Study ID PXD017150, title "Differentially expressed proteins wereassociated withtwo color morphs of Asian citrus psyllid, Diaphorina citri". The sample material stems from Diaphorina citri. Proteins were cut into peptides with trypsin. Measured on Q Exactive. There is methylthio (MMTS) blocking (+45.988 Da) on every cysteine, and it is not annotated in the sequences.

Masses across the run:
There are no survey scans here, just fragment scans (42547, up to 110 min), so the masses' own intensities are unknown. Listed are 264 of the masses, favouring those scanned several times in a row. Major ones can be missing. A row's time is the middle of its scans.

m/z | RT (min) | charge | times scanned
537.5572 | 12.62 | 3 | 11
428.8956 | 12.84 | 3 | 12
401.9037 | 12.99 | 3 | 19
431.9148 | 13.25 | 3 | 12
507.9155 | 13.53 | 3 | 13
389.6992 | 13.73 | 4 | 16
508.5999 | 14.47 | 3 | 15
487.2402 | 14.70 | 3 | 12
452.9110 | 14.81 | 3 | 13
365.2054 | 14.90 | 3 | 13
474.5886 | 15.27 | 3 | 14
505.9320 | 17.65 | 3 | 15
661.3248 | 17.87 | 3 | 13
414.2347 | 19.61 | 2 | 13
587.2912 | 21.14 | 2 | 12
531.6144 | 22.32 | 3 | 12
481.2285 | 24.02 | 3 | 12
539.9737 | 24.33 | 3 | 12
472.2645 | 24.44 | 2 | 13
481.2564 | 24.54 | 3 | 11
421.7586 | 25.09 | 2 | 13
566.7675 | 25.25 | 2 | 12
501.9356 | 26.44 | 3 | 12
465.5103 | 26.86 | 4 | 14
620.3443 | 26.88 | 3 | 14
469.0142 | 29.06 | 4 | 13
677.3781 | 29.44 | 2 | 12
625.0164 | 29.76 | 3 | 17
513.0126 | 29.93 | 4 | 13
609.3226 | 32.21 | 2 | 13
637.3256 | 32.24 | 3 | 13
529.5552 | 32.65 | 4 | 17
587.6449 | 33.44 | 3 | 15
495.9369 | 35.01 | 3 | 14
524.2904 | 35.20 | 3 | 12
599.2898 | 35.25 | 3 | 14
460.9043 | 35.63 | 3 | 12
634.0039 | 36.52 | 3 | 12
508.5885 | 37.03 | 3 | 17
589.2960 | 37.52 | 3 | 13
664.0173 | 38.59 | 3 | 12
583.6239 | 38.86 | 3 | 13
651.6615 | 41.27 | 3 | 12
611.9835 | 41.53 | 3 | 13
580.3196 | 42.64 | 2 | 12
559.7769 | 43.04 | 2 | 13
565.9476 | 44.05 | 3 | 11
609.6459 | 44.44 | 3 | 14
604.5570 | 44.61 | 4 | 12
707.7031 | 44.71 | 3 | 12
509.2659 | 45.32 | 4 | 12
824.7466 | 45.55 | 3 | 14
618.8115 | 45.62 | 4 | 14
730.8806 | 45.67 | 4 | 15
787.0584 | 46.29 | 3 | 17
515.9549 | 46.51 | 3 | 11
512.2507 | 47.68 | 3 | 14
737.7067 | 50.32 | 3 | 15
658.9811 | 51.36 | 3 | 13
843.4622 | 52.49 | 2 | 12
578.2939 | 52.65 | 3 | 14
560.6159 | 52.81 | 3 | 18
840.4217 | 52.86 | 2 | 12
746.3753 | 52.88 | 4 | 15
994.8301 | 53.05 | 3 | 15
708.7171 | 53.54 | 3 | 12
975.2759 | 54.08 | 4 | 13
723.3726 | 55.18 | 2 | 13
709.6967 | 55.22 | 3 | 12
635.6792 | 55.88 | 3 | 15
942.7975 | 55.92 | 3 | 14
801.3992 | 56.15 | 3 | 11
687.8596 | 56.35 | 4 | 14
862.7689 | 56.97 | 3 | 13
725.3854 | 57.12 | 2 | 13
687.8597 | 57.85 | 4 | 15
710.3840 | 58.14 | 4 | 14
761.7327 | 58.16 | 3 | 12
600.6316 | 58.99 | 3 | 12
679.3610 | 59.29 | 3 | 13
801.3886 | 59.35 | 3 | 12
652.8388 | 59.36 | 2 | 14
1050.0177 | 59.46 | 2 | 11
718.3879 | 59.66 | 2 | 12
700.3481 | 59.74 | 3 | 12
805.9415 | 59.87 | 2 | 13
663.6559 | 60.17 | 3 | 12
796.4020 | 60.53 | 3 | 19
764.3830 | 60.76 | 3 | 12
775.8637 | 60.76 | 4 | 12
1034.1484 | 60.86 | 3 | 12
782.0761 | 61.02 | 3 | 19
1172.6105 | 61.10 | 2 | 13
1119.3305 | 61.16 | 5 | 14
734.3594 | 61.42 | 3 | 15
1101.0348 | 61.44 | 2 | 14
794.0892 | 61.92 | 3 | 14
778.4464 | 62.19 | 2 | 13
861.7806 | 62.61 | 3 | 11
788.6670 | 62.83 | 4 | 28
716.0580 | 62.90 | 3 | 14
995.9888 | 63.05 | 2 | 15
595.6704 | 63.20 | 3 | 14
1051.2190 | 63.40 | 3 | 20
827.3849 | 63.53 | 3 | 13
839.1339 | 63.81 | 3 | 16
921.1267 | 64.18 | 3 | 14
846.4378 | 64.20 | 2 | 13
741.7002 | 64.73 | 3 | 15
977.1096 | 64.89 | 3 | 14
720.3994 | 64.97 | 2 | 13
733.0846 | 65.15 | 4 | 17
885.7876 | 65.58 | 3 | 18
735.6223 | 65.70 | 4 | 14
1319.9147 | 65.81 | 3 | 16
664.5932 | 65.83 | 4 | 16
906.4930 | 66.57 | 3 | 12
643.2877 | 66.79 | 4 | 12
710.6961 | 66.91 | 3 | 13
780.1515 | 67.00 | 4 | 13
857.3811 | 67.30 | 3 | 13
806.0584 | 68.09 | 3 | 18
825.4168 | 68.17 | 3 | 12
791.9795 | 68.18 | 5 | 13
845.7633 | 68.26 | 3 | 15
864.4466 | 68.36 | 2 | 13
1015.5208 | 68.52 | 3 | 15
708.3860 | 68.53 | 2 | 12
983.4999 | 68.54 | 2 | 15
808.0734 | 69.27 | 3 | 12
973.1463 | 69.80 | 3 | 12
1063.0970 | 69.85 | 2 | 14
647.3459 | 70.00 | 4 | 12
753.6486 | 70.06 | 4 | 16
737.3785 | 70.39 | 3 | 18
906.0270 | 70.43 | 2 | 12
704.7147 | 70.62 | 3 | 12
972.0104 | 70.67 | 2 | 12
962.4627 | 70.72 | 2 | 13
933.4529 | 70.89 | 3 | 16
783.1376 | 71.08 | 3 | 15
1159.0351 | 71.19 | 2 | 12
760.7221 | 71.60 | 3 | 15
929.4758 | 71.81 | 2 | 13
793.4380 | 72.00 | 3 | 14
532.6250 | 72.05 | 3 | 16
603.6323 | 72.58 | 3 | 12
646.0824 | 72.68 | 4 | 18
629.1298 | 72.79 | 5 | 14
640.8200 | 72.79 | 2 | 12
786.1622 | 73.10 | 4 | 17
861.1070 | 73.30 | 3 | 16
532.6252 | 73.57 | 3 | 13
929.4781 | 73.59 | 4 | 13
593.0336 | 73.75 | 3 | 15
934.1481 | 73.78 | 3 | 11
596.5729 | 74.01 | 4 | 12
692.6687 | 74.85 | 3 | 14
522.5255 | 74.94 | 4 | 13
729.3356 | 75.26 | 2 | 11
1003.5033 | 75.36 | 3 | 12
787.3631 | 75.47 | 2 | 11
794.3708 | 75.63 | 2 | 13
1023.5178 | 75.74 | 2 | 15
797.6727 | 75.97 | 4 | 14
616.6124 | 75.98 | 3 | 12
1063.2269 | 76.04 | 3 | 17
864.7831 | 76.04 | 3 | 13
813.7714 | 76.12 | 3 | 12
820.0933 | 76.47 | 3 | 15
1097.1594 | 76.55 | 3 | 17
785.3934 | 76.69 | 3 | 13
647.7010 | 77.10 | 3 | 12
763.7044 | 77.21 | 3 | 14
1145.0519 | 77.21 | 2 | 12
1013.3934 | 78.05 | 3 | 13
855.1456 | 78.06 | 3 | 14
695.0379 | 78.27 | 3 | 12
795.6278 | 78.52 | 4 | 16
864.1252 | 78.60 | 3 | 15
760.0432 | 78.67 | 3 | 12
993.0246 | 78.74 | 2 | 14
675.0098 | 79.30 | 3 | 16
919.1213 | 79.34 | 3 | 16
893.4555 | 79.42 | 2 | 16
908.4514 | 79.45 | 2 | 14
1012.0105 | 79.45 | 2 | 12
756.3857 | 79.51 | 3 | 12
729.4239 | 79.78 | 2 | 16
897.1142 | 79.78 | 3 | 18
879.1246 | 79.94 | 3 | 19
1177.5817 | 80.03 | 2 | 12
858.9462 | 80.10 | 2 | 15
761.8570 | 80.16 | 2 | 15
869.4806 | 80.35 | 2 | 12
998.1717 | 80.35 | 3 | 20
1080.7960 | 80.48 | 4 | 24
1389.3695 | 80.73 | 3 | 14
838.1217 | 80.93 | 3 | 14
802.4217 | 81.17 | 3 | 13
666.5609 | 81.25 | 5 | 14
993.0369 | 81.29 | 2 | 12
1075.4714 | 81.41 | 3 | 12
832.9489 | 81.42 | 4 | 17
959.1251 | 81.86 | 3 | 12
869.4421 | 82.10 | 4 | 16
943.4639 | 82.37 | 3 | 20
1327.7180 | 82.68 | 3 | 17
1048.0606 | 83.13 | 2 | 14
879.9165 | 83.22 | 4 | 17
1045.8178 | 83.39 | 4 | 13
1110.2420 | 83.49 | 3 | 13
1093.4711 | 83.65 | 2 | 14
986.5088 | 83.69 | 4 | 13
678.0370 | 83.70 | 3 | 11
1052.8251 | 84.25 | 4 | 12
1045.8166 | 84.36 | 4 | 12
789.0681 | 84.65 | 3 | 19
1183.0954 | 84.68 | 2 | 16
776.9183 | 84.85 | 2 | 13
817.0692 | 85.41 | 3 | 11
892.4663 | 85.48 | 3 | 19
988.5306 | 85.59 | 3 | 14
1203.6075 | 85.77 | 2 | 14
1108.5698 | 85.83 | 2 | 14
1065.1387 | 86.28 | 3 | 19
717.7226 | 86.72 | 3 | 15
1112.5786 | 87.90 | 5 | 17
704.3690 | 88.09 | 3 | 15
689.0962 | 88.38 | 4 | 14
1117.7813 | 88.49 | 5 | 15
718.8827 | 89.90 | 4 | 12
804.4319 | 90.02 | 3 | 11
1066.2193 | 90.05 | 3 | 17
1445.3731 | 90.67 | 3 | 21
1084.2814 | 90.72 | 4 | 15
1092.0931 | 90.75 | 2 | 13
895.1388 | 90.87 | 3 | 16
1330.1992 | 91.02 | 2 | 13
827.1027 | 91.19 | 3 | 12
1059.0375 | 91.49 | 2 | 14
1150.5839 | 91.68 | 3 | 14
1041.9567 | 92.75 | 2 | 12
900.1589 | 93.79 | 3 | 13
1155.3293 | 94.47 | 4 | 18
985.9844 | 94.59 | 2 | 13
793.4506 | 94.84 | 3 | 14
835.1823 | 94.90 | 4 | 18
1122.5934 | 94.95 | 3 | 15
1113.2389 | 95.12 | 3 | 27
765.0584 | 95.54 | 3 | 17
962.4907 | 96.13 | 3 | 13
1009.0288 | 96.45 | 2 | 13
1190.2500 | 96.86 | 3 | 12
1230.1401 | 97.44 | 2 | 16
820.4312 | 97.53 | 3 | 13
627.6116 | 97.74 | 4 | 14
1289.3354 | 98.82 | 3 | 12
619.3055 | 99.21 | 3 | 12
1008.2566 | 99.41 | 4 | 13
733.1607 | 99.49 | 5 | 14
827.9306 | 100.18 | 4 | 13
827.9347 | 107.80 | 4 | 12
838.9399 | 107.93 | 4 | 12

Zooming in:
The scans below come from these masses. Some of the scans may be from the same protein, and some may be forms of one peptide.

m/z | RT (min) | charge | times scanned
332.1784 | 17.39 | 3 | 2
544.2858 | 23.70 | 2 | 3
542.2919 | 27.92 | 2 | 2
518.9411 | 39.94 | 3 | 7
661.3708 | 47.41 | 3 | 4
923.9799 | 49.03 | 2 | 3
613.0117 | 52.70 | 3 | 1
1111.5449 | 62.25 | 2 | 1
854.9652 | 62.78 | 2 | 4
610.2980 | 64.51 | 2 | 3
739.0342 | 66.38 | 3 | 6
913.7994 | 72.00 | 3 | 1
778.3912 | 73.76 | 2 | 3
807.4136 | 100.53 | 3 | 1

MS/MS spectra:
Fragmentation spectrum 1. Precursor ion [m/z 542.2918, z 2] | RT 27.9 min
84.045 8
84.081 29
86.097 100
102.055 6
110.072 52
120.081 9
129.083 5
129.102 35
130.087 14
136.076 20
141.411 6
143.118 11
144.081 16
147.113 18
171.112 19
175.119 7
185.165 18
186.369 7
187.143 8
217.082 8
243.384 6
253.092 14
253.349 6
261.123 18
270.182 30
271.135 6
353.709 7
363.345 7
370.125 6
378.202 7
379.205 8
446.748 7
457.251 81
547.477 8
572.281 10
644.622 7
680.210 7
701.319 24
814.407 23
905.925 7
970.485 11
Peak labels: 175.12 (y1 +R); 457.25 (y4 +PAN); 572.28 (y5 +D); 701.32 (y6 +E); 814.41 (y7 +I); 970.49 (y9 +GV); 171.11 (b2 +LG); 270.18 (b3 +V); 143.12 (a2); 84.05 (immonium E-18); 86.10 (immonium L/I); 102.06 (immonium E)
Best match: LGVIEDPANR
Estimated probability: 0.99
Protein: Heat shock protein 83 (LOC103511108, A0A1S4EDP9)

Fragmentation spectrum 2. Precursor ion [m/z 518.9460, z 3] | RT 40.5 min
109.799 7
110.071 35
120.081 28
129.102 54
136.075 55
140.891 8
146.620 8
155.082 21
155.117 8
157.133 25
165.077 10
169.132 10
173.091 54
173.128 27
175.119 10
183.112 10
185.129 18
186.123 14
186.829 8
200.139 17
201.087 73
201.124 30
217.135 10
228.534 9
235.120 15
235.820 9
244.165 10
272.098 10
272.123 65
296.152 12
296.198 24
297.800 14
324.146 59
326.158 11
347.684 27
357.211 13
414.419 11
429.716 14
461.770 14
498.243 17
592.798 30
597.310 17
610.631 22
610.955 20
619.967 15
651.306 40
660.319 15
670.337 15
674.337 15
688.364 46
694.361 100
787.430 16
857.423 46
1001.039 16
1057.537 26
Peak labels: 175.12 (y1 +R); 498.24 (y4 +GHE); 597.31 (y5 +V); 694.36 (y6 +P); 347.68 (y6^2+); 857.42 (y7 +Y); 1057.54 (y9 +SI); 201.09 (b2 +AE); 272.12 (b3 +A); 173.09 (a2); 110.07 (immonium H); 136.08 (immonium Y)
Best match: AEAIISIYPVGHER
Estimated probability: 0.99
Protein: LOW QUALITY PROTEIN: NADH dehydrogenase [ubiquinone] flavoprotein 2, mitochondrial (LOC103522054, A0A3Q0JN59)

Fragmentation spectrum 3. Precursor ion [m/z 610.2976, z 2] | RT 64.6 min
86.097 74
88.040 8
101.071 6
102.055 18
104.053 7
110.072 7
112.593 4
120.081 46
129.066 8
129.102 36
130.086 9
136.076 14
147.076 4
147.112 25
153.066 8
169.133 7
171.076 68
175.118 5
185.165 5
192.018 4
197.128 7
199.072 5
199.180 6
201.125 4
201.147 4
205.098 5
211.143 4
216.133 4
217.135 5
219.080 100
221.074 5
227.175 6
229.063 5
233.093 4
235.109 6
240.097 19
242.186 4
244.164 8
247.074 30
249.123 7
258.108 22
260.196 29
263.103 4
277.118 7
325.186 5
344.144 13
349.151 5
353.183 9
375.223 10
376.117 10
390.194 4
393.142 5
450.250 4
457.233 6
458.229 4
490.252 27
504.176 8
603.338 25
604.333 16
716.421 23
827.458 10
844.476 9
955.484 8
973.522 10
Peak labels: 147.11 (y1 +K); 260.20 (y2 +L); 375.22 (y3 +D); 490.25 (y4 +D); 603.34 (y5 +I); 716.42 (y6 +I); 844.48 (y7 +Q); 973.52 (y8 +E); 247.07 (b2 +DM); 376.12 (b3 +E); 504.18 (b4 +Q); 129.10 (y1-18); 130.09 (y1-17); 242.19 (y2-18); 827.46 (y7-17); 229.06 (b2-18); 88.04 (a1); 219.08 (a2); 199.18 (int(II-28)); 227.18 (int(II)); 240.10 (int(EQ-18)); 258.11 (int(EQ)); 344.14 (int(IDD)); 86.10 (immonium L/I); 101.07 (immonium Q); 102.06 (immonium E); 104.05 (immonium M)
Best match: DMEQIIDDLK
Estimated probability: 0.99
Protein: LOW QUALITY PROTEIN: NADH dehydrogenase [ubiquinone] flavoprotein 2, mitochondrial (LOC103522054, A0A3Q0JN59)

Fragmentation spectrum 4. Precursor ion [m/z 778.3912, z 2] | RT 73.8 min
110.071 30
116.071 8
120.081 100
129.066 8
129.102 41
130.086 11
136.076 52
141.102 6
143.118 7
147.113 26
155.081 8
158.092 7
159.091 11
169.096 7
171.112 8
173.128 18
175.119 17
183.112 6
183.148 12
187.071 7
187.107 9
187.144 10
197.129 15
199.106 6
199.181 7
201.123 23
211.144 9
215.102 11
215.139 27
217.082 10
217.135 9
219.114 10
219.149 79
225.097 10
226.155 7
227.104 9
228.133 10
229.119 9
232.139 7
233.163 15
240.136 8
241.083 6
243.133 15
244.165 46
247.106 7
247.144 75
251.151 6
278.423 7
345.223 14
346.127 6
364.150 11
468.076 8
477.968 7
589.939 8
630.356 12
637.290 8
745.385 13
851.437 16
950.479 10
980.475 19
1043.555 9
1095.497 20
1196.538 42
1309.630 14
Peak labels: 147.11 (y1 +K); 244.17 (y2 +P); 851.44 (y7); 980.48 (y8 +E); 1095.50 (y9 +D); 1196.54 (y10 +T); 1309.63 (y11 +I); 247.14 (b2 +VF); 129.10 (y1-18); 130.09 (y1-17); 226.16 (y2-18); 219.15 (a2); 183.15 (int(LP-28)); 187.14 (int(IT-28)); 197.13 (int(IT-18)); 211.14 (int(LP)); 215.14 (int(IT)); 217.08 (int(TD)); 346.13 (int(TDE)); 364.15 (int(FTD)); 120.08 (immonium F)
Best match: VFITDEFTDMLPK
Estimated probability: 0.99
Protein: Heat shock protein 83 (LOC103511108, A0A1S4EDP9)

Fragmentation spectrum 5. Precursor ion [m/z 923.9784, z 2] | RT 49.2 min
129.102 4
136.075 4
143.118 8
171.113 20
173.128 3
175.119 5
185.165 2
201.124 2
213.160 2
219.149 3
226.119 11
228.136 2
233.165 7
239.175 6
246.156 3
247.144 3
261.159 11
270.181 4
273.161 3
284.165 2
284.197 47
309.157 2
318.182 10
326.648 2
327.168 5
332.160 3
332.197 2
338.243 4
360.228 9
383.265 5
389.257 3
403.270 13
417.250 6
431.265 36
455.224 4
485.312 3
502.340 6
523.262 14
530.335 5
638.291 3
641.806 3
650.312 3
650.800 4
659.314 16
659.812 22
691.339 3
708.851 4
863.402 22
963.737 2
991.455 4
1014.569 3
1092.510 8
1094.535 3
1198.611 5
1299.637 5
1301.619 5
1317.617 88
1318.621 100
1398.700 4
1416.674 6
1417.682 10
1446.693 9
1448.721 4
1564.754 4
Peak labels: 175.12 (y1 +R); 523.26 (y4 +SFN); 638.29 (y5 +D); 863.40 (y7 +PQ); 991.46 (y8 +Q); 1092.51 (y9 +T); 1317.62 (y11 +PQ); 659.31 (y11^2+); 1416.67 (y12 +V); 708.85 (y12^2+); 171.11 (b2 +AV); 284.20 (b3 +L); 431.27 (b4 +F); 530.34 (b5 +V); 650.31 (y11-18^2+); 650.80 (y11-17^2+); 143.12 (a2); 403.27 (a4); 502.34 (a5); 185.17 (int(VL-28)); 213.16 (int(VL)); 219.15 (int(FV-28)); 226.12 (int(PQ)); 233.17 (int(LF-28)); 247.14 (int(FV)); 261.16 (int(LF)); 309.16 (int(PQT-18)); 327.17 (int(PQT)); 360.23 (int(VLF)); 455.22 (int(PQTQ)); 659.81 (y11^2+ iso1); 1318.62 (y11 iso1)
Best match: AVLFVPQTQPQDSFNR
Estimated probability: 0.99
Protein: Heat shock protein 83 (LOC103511108, A0A1S4EDP9)

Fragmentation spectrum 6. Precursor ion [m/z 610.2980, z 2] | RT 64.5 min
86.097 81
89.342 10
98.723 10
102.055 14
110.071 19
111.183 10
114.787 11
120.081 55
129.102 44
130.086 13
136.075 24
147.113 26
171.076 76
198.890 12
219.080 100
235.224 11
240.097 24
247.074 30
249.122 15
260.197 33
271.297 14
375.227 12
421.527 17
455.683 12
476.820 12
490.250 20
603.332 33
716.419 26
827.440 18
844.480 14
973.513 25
Same precursor as scan 3 and at about the same time. Recurring here: that scan's y1, y2, y3, y4, y5, y6, y7 and y8.
Peak labels: 147.11 (y1 +K); 260.20 (y2 +L); 375.23 (y3 +D); 490.25 (y4 +D); 603.33 (y5 +I); 716.42 (y6 +I); 844.48 (y7 +Q); 973.51 (y8 +E); 247.07 (b2 +DM); 129.10 (y1-18); 130.09 (y1-17); 219.08 (a2); 86.10 (immonium L/I); 102.06 (immonium E)
Best match: DMEQIIDDLK
Estimated probability: 0.99
Protein: LOW QUALITY PROTEIN: NADH dehydrogenase [ubiquinone] flavoprotein 2, mitochondrial (LOC103522054, A0A3Q0JN59)

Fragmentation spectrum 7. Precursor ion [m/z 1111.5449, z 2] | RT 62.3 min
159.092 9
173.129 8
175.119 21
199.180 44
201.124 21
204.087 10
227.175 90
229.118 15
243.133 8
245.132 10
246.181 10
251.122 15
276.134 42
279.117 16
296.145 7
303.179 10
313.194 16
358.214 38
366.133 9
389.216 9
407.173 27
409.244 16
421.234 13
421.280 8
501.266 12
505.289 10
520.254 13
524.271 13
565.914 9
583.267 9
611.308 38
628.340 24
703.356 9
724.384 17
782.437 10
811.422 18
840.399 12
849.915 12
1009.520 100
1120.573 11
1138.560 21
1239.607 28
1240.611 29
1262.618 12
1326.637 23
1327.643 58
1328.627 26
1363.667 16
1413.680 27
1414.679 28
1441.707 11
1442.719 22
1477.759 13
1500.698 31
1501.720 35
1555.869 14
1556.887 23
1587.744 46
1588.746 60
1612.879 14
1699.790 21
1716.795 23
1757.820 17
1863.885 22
Peak labels: 246.18 (y2 +VK); 409.24 (y3 +Y); 524.27 (y4 +D); 611.31 (y5 +S); 724.38 (y6 +L); 811.42 (y7 +S); 1009.52 (y9 +PT); 1138.56 (y10 +E); 1239.61 (y11 +T); 1326.64 (y12 +S); 1413.68 (y13 +S); 1500.70 (y14 +S); 1587.74 (y15 +S); 227.18 (b2 +LL); 358.21 (b3 +M); 505.29 (b4 +F); 703.36 (b6-17); 199.18 (a2); 173.13 (int(SL-28)); 201.12 (int(SL)); 245.13 (int(LM)); 251.12 (int(MF-28)); 276.13 (int(FQ)); 279.12 (int(MF)); 407.17 (int(MFQ)); 1240.61 (y11 iso1); 1327.64 (y12 iso1); 1414.68 (y13 iso1); 1588.75 (y15 iso1)
Best match: LLMFQSSSSTEPTSLSDYVK at M+2
Estimated probability: 0.98
Protein: Heat shock protein 83 (LOC103511108, A0A1S4EDP9)

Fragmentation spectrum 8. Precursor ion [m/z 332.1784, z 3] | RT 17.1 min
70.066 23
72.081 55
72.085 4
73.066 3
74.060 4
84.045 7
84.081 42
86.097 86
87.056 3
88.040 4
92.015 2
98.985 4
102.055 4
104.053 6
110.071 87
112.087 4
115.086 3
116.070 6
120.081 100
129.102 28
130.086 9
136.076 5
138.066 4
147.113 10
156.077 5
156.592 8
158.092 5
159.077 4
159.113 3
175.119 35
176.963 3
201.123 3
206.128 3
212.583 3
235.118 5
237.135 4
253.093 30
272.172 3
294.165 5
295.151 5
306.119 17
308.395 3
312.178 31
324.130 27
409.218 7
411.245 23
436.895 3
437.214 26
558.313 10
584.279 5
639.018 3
Peak labels: 175.12 (y1 +R); 312.18 (y2 +H); 156.59 (y2^2+); 411.25 (y3 +V); 206.13 (y3^2+); 558.31 (y4 +F); 253.09 (b2 +HD); 324.13 (b3 +A); 437.21 (b4 +L); 584.28 (b5 +F); 158.09 (y1-17); 294.17 (y2-18); 295.15 (y2-17); 306.12 (b3-18); 409.22 (a4); 237.14 (int(VH)); 72.08 (immonium V); 86.10 (immonium L/I); 88.04 (immonium D); 110.07 (immonium H); 112.09 (immonium R-17); 120.08 (immonium F)
Best match: HDALFVHR
Estimated probability: 0.99
Protein: LOW QUALITY PROTEIN: NADH dehydrogenase [ubiquinone] flavoprotein 2, mitochondrial (LOC103522054, A0A3Q0JN59)

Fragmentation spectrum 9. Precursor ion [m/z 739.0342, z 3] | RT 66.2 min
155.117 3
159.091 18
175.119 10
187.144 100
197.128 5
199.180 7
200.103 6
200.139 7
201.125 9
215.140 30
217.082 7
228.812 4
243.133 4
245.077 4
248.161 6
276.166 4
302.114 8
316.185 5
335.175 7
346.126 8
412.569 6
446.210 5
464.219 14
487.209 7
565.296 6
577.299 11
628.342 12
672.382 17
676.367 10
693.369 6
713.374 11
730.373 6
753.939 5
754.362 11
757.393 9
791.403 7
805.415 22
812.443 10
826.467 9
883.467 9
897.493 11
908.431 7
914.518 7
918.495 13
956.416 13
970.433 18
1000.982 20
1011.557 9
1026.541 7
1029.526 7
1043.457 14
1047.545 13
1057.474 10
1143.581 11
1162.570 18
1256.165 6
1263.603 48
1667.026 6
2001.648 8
Peak labels: 175.12 (y1 +R); 276.17 (y2 +T); 672.38 (y5 +PIW); 914.52 (y7 +NK); 1143.58 (y9 +ND); 757.39 (y12^2+ +EQL); 1000.98 (y15^2+ +WDW); 215.14 (b2 +TI); 897.49 (y7-17); 197.13 (b2-18); 187.14 (a2); 159.09 (immonium W)
Best match: TIWDWEQLNDNKPIWTR
Estimated probability: 0.90
Protein: Heat shock protein 83 (LOC103511108, A0A1S4EDP9)
Likely interfering peptide: TLTDELEVIEGMK/2 at m/z 739.38, with 316.19 (b3); 335.18 (y3); 464.22 (y4); 577.30 (y5); 676.37 (y6); 805.42 (y7); 918.50 (y8); 1047.55 (y9); 1162.57 (y10)

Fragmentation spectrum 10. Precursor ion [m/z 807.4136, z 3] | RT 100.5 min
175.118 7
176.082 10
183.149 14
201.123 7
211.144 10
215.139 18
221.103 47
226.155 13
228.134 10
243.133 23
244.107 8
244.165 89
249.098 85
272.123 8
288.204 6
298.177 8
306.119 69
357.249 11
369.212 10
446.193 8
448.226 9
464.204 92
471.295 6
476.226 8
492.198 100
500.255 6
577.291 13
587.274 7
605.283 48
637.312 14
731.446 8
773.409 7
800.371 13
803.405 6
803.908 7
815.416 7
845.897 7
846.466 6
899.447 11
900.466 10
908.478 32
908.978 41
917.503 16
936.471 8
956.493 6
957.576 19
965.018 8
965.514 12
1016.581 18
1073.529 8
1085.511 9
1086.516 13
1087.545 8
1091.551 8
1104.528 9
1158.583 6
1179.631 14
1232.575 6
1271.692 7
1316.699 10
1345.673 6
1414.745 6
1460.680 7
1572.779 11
Peak labels: 244.17 (y2 +PK); 357.25 (y3 +L); 471.30 (y4 +N); 731.45 (y6 +FL); 846.47 (y7 +D); 917.50 (y8 +A); 1016.58 (y9 +V); 1179.63 (y10 +Y); 1316.70 (y11 +H); 803.41 (y14^2+ +SAM); 908.48 (y16^2+ +PI); 965.02 (y17^2+ +L); 249.10 (b2 +[Gln->pyro-Glu]-QH); 306.12 (b3 +G); 492.20 (b4 +W); 605.28 (b5 +L); 815.42 (b7 +PI); 1104.53 (b10 +SAM); 226.16 (y2-18); 956.49 (y17-17^2+); 587.27 (b5-18); 1086.52 (b10-18); 221.10 (a2); 464.20 (a4); 577.29 (a5); 183.15 (int(LP-28)); 201.12 (int(IS)); 211.14 (int(LP)); 228.13 (int(LN)); 244.11 (int(GW)); 298.18 (int(PIS)); 369.21 (int(PISA)); 500.26 (int(PISAM)); 637.31 (int(PISAMH)); 803.91 (y14^2+ iso1); 908.98 (y16^2+ iso1); 965.51 (y17^2+ iso1)
Best match: [Gln->pyro-Glu]-QHGWLPISAMHYVADFLNLPK
Estimated probability: 0.99
Protein: LOW QUALITY PROTEIN: NADH dehydrogenase [ubiquinone] flavoprotein 2, mitochondrial (LOC103522054, A0A3Q0JN59)

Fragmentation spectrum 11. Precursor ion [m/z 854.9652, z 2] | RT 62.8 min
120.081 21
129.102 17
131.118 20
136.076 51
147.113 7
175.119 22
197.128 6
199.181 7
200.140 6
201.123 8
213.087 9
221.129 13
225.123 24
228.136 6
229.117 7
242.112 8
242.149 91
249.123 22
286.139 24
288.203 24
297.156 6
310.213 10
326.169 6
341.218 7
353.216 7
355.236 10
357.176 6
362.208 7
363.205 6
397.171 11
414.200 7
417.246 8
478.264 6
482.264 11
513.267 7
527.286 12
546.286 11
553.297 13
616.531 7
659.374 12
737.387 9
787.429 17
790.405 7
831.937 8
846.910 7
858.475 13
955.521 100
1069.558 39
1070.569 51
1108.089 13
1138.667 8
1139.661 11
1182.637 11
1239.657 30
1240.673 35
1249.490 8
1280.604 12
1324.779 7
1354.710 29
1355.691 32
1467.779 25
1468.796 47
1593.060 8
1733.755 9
Peak labels: 175.12 (y1 +R); 288.20 (y2 +L); 417.25 (y3 +E); 546.29 (y4 +E); 659.37 (y5 +L); 787.43 (y6 +Q); 858.48 (y7 +A); 955.52 (y8 +P); 478.26 (y8^2+); 1069.56 (y9 +N); 1182.64 (y10 +L); 1239.66 (y11 +G); 1354.71 (y12 +D); 1467.78 (y13 +L); 242.15 (b2 +IQ); 355.24 (b3 +L); 527.29 (b5 +DG); 225.12 (b2-17); 737.39 (b7-17); 200.14 (int(LN-28)); 201.12 (int(LD-28)); 228.14 (int(LN)); 229.12 (int(LD)); 286.14 (int(LDG)); 297.16 (int(PAQ)); 357.18 (int(QLD)); 414.20 (int(QLDG)); 1070.57 (y9 iso1)
Best match: IQLDGLNPAQLEELR
Estimated probability: 0.99
Protein: Heat shock protein 83 (LOC103511108, A0A1S4EDP9)

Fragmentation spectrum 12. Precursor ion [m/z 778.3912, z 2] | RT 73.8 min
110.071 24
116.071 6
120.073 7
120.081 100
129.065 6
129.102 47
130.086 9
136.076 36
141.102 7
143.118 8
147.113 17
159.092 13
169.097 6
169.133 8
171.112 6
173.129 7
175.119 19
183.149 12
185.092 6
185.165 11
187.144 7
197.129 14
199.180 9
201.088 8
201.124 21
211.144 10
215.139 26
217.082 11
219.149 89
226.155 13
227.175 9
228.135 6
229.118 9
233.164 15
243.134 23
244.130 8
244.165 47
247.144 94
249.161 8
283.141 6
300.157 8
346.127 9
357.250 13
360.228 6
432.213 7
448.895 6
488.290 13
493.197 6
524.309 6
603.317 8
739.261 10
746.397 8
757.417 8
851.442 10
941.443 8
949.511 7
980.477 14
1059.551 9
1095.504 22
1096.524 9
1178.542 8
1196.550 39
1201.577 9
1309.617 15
The same precursor as scan 4 and at about the same time. Recurring here: that scan's b2, y1, y2, y8, y9 and y10.
Peak labels: 147.11 (y1 +K); 244.17 (y2 +P); 357.25 (y3 +L); 488.29 (y4 +M); 603.32 (y5 +D); 980.48 (y8 +EFT); 1095.50 (y9 +D); 1196.55 (y10 +T); 247.14 (b2 +VF); 360.23 (b3 +I); 129.10 (y1-18); 130.09 (y1-17); 226.16 (y2-18); 1178.54 (y10-18); 219.15 (a2); 183.15 (int(LP-28)); 187.14 (int(IT-28)); 197.13 (int(IT-18)); 211.14 (int(LP)); 215.14 (int(IT)); 217.08 (int(TD)); 346.13 (int(TDE)); 493.20 (int(TDEF)); 120.08 (immonium F)
Best match: VFITDEFTDMLPK
Estimated probability: 0.99
Protein: Heat shock protein 83 (LOC103511108, A0A1S4EDP9)

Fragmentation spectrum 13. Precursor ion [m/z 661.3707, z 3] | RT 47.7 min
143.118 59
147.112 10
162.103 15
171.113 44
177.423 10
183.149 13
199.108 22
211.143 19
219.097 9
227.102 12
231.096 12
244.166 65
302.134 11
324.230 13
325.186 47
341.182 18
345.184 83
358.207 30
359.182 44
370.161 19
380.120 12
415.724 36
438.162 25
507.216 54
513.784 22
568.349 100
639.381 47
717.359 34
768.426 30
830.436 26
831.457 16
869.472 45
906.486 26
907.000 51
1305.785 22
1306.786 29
Peak labels: nothing assigned
Best match: not identified

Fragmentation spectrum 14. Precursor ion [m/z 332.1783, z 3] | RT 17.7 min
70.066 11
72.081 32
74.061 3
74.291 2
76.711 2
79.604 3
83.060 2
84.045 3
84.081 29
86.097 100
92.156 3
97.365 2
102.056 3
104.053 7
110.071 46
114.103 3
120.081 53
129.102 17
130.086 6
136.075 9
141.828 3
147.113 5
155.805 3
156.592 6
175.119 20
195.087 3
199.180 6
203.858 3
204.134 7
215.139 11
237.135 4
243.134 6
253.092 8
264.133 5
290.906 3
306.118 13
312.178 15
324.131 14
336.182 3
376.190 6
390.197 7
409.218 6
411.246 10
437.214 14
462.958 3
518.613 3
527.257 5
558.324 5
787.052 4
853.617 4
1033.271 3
The same precursor as scan 8. The peaks in common include scan 8's b2, b3, b4, y1, y2, y2^2+ and y3.
Peak labels: 175.12 (y1 +R); 312.18 (y2 +H); 156.59 (y2^2+); 411.25 (y3 +V); 253.09 (b2 +HD); 324.13 (b3 +A); 437.21 (b4 +L); 306.12 (b3-18); 409.22 (a4); 237.14 (int(VH)); 72.08 (immonium V); 86.10 (immonium L/I); 110.07 (immonium H); 120.08 (immonium F)
Best match: HDALFVHR
Estimated probability: 0.99
Protein: LOW QUALITY PROTEIN: NADH dehydrogenase [ubiquinone] flavoprotein 2, mitochondrial (LOC103522054, A0A3Q0JN59)

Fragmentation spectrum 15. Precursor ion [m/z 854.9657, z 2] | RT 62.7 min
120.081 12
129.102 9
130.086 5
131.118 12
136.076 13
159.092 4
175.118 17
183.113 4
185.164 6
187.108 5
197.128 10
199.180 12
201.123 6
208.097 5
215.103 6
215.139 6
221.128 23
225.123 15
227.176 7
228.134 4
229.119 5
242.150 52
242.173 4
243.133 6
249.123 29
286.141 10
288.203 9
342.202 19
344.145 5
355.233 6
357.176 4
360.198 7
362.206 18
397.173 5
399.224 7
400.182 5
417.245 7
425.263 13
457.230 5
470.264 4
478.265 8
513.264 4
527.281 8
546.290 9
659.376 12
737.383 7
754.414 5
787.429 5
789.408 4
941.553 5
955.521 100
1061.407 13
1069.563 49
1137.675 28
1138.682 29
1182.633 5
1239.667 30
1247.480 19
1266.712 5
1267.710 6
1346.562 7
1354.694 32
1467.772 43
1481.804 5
Same precursor as scan 11 and at about the same time. The peaks in common include scan 11's y5, y6, y8, y8^2+, y9, y11, y12 and y13.
Peak labels: 175.12 (y1 +R); 288.20 (y2 +L); 417.25 (y3 +E); 546.29 (y4 +E); 659.38 (y5 +L); 787.43 (y6 +Q); 955.52 (y8 +PA); 478.27 (y8^2+); 1069.56 (y9 +N); 1239.67 (y11 +GL); 1354.69 (y12 +D); 1467.77 (y13 +L); 242.15 (b2 +IQ); 355.23 (b3 +L); 470.26 (b4 +D); 527.28 (b5 +G); 754.41 (b7 +LN); 225.12 (b2-17); 737.38 (b7-17); 201.12 (int(LD-28)); 215.14 (int(LE-28)); 228.13 (int(LN)); 229.12 (int(LD)); 243.13 (int(LE)); 286.14 (int(LDG)); 357.18 (int(QLD)); 399.22 (int(LDGL)); 400.18 (int(DGLN))
Best match: IQLDGLNPAQLEELR
Estimated probability: 0.99
Protein: Heat shock protein 83 (LOC103511108, A0A1S4EDP9)

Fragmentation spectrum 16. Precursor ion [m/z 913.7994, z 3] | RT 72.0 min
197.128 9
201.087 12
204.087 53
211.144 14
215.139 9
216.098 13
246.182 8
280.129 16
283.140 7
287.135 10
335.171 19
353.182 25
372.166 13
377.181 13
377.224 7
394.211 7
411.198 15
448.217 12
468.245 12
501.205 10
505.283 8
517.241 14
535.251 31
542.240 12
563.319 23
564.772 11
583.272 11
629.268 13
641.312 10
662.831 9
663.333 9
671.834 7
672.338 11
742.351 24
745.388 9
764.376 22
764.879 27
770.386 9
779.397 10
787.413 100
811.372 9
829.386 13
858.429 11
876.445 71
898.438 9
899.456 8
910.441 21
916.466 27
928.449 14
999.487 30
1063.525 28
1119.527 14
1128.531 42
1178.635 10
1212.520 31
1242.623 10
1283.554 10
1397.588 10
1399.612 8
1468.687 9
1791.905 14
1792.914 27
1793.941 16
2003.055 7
Peak labels: nothing assigned
Best match: not identified
Seems to contain ions of: AYHEQLSVAEITNACFEPANQMVK/3 at m/z 913.76, with 246.18 (y2); 372.17 (b3); 377.22 (y3); 505.28 (y4); 629.27 (b5); 742.35 (b6); 787.41 (y7); 829.39 (b7); 928.45 (b8); 999.49 (b9); 1063.53 (y9); 1128.53 (b10); 1212.52 (y10); 1283.55 (y11)

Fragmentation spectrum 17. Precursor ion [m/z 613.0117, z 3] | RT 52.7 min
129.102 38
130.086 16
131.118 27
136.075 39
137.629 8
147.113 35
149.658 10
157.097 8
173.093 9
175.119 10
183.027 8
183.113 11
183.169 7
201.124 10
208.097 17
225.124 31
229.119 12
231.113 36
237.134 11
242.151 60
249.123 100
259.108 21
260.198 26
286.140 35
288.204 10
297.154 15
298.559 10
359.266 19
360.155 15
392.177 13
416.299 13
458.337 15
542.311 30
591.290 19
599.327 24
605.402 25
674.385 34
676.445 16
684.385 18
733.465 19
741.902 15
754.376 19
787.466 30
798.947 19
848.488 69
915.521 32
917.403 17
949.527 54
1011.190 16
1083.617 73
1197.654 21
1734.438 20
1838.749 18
Compared with scan 15, this peptide measures about 128.10 Da heavier. Recurring here: scan 15's b2. Shifted by that mass: that scan's y2 to 416.30 (y3 here), y4 to 674.39 (y5 here), y5 to 787.47 (y6 here), y6 to 915.52 (y7 here), y8 to 1083.62 (y9 here).
Peak labels: 147.11 (y1 +K); 416.30 (y3 +LR); 674.39 (y5 +EE); 787.47 (y6 +L); 915.52 (y7 +Q); 1083.62 (y9 +PA); 542.31 (y9^2+); 1197.65 (y10 +N); 599.33 (y10^2+); 684.39 (y12^2+ +GL); 741.90 (y13^2+ +D); 242.15 (b2 +IQ); 129.10 (y1-18); 130.09 (y1-17); 225.12 (b2-17); 286.14 (int(LDG)); 297.15 (int(PAQ))
Best match: IQLDGLNPAQLEELRK
Estimated probability: 0.99
Protein: Heat shock protein 83 (LOC103511108, A0A1S4EDP9)

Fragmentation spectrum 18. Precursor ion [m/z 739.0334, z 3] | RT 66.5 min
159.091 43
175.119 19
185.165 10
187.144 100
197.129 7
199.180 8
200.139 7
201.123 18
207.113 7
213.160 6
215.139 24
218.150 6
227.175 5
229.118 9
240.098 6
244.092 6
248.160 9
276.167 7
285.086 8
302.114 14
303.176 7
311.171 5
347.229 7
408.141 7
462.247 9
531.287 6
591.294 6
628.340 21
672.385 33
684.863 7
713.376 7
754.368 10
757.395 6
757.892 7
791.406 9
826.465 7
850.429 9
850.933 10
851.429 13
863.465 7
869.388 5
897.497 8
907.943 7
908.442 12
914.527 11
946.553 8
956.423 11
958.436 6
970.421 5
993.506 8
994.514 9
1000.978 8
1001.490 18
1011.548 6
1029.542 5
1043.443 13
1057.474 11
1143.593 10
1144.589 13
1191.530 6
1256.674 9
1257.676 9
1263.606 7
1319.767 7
Same precursor as scan 9 and at about the same time. The peaks in common include that scan's b2, y1, y2, y5, y7, y9, y12^2+ and y15^2+.
Peak labels: 175.12 (y1 +R); 276.17 (y2 +T); 462.25 (y3 +W); 672.39 (y5 +PI); 914.53 (y7 +NK); 1029.54 (y8 +D); 1143.59 (y9 +N); 1256.67 (y10 +L); 757.40 (y12^2+ +EQ); 850.43 (y13^2+ +W); 907.94 (y14^2+ +D); 1000.98 (y15^2+ +W); 215.14 (b2 +TI); 897.50 (y7-17); 1011.55 (y8-18); 197.13 (b2-18); 187.14 (a2); 302.11 (int(WD)); 159.09 (immonium W); 757.89 (y12^2+ iso1); 850.93 (y13^2+ iso1); 851.43 (y13^2+ iso2); 908.44 (y14^2+ iso1); 1144.59 (y9 iso1); 1257.68 (y10 iso1)
Best match: TIWDWEQLNDNKPIWTR
Estimated probability: 0.99
Protein: Heat shock protein 83 (LOC103511108, A0A1S4EDP9)

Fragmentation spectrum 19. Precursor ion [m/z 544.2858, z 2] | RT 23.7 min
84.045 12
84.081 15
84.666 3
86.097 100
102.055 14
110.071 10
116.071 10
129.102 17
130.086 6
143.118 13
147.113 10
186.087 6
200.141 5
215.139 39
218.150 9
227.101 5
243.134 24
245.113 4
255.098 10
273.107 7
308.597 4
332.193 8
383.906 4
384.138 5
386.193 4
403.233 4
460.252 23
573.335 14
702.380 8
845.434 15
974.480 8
Peak labels: nothing assigned
Best match: no peptide assigned

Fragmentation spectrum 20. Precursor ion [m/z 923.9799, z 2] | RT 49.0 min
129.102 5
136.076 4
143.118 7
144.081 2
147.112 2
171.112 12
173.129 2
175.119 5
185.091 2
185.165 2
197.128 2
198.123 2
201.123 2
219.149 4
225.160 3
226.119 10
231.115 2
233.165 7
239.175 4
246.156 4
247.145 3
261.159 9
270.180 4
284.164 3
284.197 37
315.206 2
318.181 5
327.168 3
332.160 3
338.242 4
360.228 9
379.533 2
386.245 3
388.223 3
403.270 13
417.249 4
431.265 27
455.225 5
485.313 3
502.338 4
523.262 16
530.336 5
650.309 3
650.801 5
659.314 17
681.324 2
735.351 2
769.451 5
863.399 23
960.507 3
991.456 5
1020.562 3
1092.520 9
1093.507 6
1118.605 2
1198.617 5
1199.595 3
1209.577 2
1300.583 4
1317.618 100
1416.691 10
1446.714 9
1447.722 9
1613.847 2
Same precursor as scan 5 and at about the same time. The peaks in common include that scan's y1, y4, y7, y8, y9, y11, y11^2+ and y12.
Peak labels: 175.12 (y1 +R); 523.26 (y4 +SFN); 863.40 (y7 +PQD); 991.46 (y8 +Q); 1092.52 (y9 +T); 1317.62 (y11 +PQ); 659.31 (y11^2+); 1416.69 (y12 +V); 171.11 (b2 +AV); 284.20 (b3 +L); 431.27 (b4 +F); 530.34 (b5 +V); 1300.58 (y11-17); 650.31 (y11-18^2+); 650.80 (y11-17^2+); 143.12 (a2); 403.27 (a4); 502.34 (a5); 197.13 (int(VP)); 198.12 (int(PQ-28)); 219.15 (int(FV-28)); 226.12 (int(PQ)); 233.17 (int(LF-28)); 247.15 (int(FV)); 261.16 (int(LF)); 327.17 (int(PQT)); 360.23 (int(VLF)); 455.23 (int(PQTQ))
Best match: AVLFVPQTQPQDSFNR
Estimated probability: 0.99
Protein: Heat shock protein 83 (LOC103511108, A0A1S4EDP9)

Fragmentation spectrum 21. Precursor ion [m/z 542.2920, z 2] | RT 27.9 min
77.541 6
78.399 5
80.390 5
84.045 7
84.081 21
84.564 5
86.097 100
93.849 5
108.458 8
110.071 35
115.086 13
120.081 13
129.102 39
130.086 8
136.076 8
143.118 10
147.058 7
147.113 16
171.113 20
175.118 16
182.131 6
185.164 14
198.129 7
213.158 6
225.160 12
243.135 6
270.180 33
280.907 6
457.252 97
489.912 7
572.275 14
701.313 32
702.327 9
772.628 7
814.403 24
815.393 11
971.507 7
The same precursor as scan 1 and at about the same time. The peaks in common include that scan's b2, b3, y1, y4, y5, y6 and y7.
Peak labels: 175.12 (y1 +R); 457.25 (y4 +PAN); 572.28 (y5 +D); 701.31 (y6 +E); 814.40 (y7 +I); 171.11 (b2 +LG); 270.18 (b3 +V); 143.12 (a2); 185.16 (int(VI-28)); 213.16 (int(VI)); 243.14 (int(IE)); 84.05 (immonium E-18); 86.10 (immonium L/I)
Best match: LGVIEDPANR
Estimated probability: 0.99
Protein: Heat shock protein 83 (LOC103511108, A0A1S4EDP9)

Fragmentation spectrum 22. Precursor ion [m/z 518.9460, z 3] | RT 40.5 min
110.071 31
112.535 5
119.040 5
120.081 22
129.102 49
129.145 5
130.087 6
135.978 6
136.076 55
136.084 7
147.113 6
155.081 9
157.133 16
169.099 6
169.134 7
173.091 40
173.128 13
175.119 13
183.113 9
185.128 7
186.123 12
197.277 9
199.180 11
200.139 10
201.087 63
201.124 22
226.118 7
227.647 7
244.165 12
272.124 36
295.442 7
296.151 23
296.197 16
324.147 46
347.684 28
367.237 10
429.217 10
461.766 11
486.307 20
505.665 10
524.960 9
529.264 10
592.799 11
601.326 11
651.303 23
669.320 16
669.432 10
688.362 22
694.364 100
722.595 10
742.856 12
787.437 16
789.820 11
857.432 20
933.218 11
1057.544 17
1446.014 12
The same precursor as scan 2 and at about the same time. The peaks in common include that scan's b2, b3, y1, y6, y6^2+, y7 and y9.
Peak labels: 175.12 (y1 +R); 694.36 (y6); 347.68 (y6^2+); 857.43 (y7 +Y); 429.22 (y7^2+); 1057.54 (y9 +SI); 201.09 (b2 +AE); 272.12 (b3 +A); 173.09 (a2); 157.13 (int(AI-28)); 173.13 (int(IS-28)); 183.11 (int(IS-18)); 185.13 (int(AI)); 201.12 (int(IS)); 110.07 (immonium H); 136.08 (immonium Y)
Best match: AEAIISIYPVGHER
Estimated probability: 0.90
Not ruled out: HWPFTVVSDGGKPK - 0.10
Another sequence also explains some of the peaks.
Protein: LOW QUALITY PROTEIN: NADH dehydrogenase [ubiquinone] flavoprotein 2, mitochondrial (LOC103522054, A0A3Q0JN59)

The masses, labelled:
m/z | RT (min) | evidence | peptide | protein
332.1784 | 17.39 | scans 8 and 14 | HDALFVHR | LOW QUALITY PROTEIN: NADH dehydrogenase [ubiquinone] flavoprotein 2, mitochondrial (A0A3Q0JN59)
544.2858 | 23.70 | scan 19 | unassigned | -
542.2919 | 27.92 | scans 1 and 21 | LGVIEDPANR | Heat shock protein 83 (A0A1S4EDP9)
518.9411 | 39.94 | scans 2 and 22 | AEAIISIYPVGHER | LOW QUALITY PROTEIN: NADH dehydrogenase [ubiquinone] flavoprotein 2, mitochondrial (A0A3Q0JN59)
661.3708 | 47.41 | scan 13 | unassigned | -
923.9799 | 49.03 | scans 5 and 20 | AVLFVPQTQPQDSFNR | Heat shock protein 83 (A0A1S4EDP9)
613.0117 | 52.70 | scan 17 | IQLDGLNPAQLEELRK | Heat shock protein 83 (A0A1S4EDP9)
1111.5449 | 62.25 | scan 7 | LLMFQSSSSTEPTSLSDYVK at M+2 | Heat shock protein 83 (A0A1S4EDP9)
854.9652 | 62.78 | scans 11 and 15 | IQLDGLNPAQLEELR | Heat shock protein 83 (A0A1S4EDP9)
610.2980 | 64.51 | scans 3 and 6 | DMEQIIDDLK | LOW QUALITY PROTEIN: NADH dehydrogenase [ubiquinone] flavoprotein 2, mitochondrial (A0A3Q0JN59)
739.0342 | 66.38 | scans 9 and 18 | TIWDWEQLNDNKPIWTR | Heat shock protein 83 (A0A1S4EDP9)
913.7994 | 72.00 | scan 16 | unassigned | -
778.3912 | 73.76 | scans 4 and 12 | VFITDEFTDMLPK | Heat shock protein 83 (A0A1S4EDP9)
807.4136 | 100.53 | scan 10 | [Gln->pyro-Glu]-QHGWLPISAMHYVADFLNLPK | LOW QUALITY PROTEIN: NADH dehydrogenase [ubiquinone] flavoprotein 2, mitochondrial (A0A3Q0JN59)

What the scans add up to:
- Scans 1, 4, 5, 7, 9, 11, 12, 15, 17, 18, 20 and 21: 7 peptides of Heat shock protein 83 (LOC103511108, A0A1S4EDP9). These scans cover residues 57-72, 335-351, 391-406, 421-433, 498-507 and 513-532 of its 859 residues.
- Scans 2, 3, 6, 8, 10, 14 and 22: 4 peptides of LOW QUALITY PROTEIN: NADH dehydrogenase [ubiquinone] flavoprotein 2, mitochondrial (LOC103522054, A0A3Q0JN59). These scans cover residues 28-35, 56-69, 82-102 and 201-210 of its 221 residues.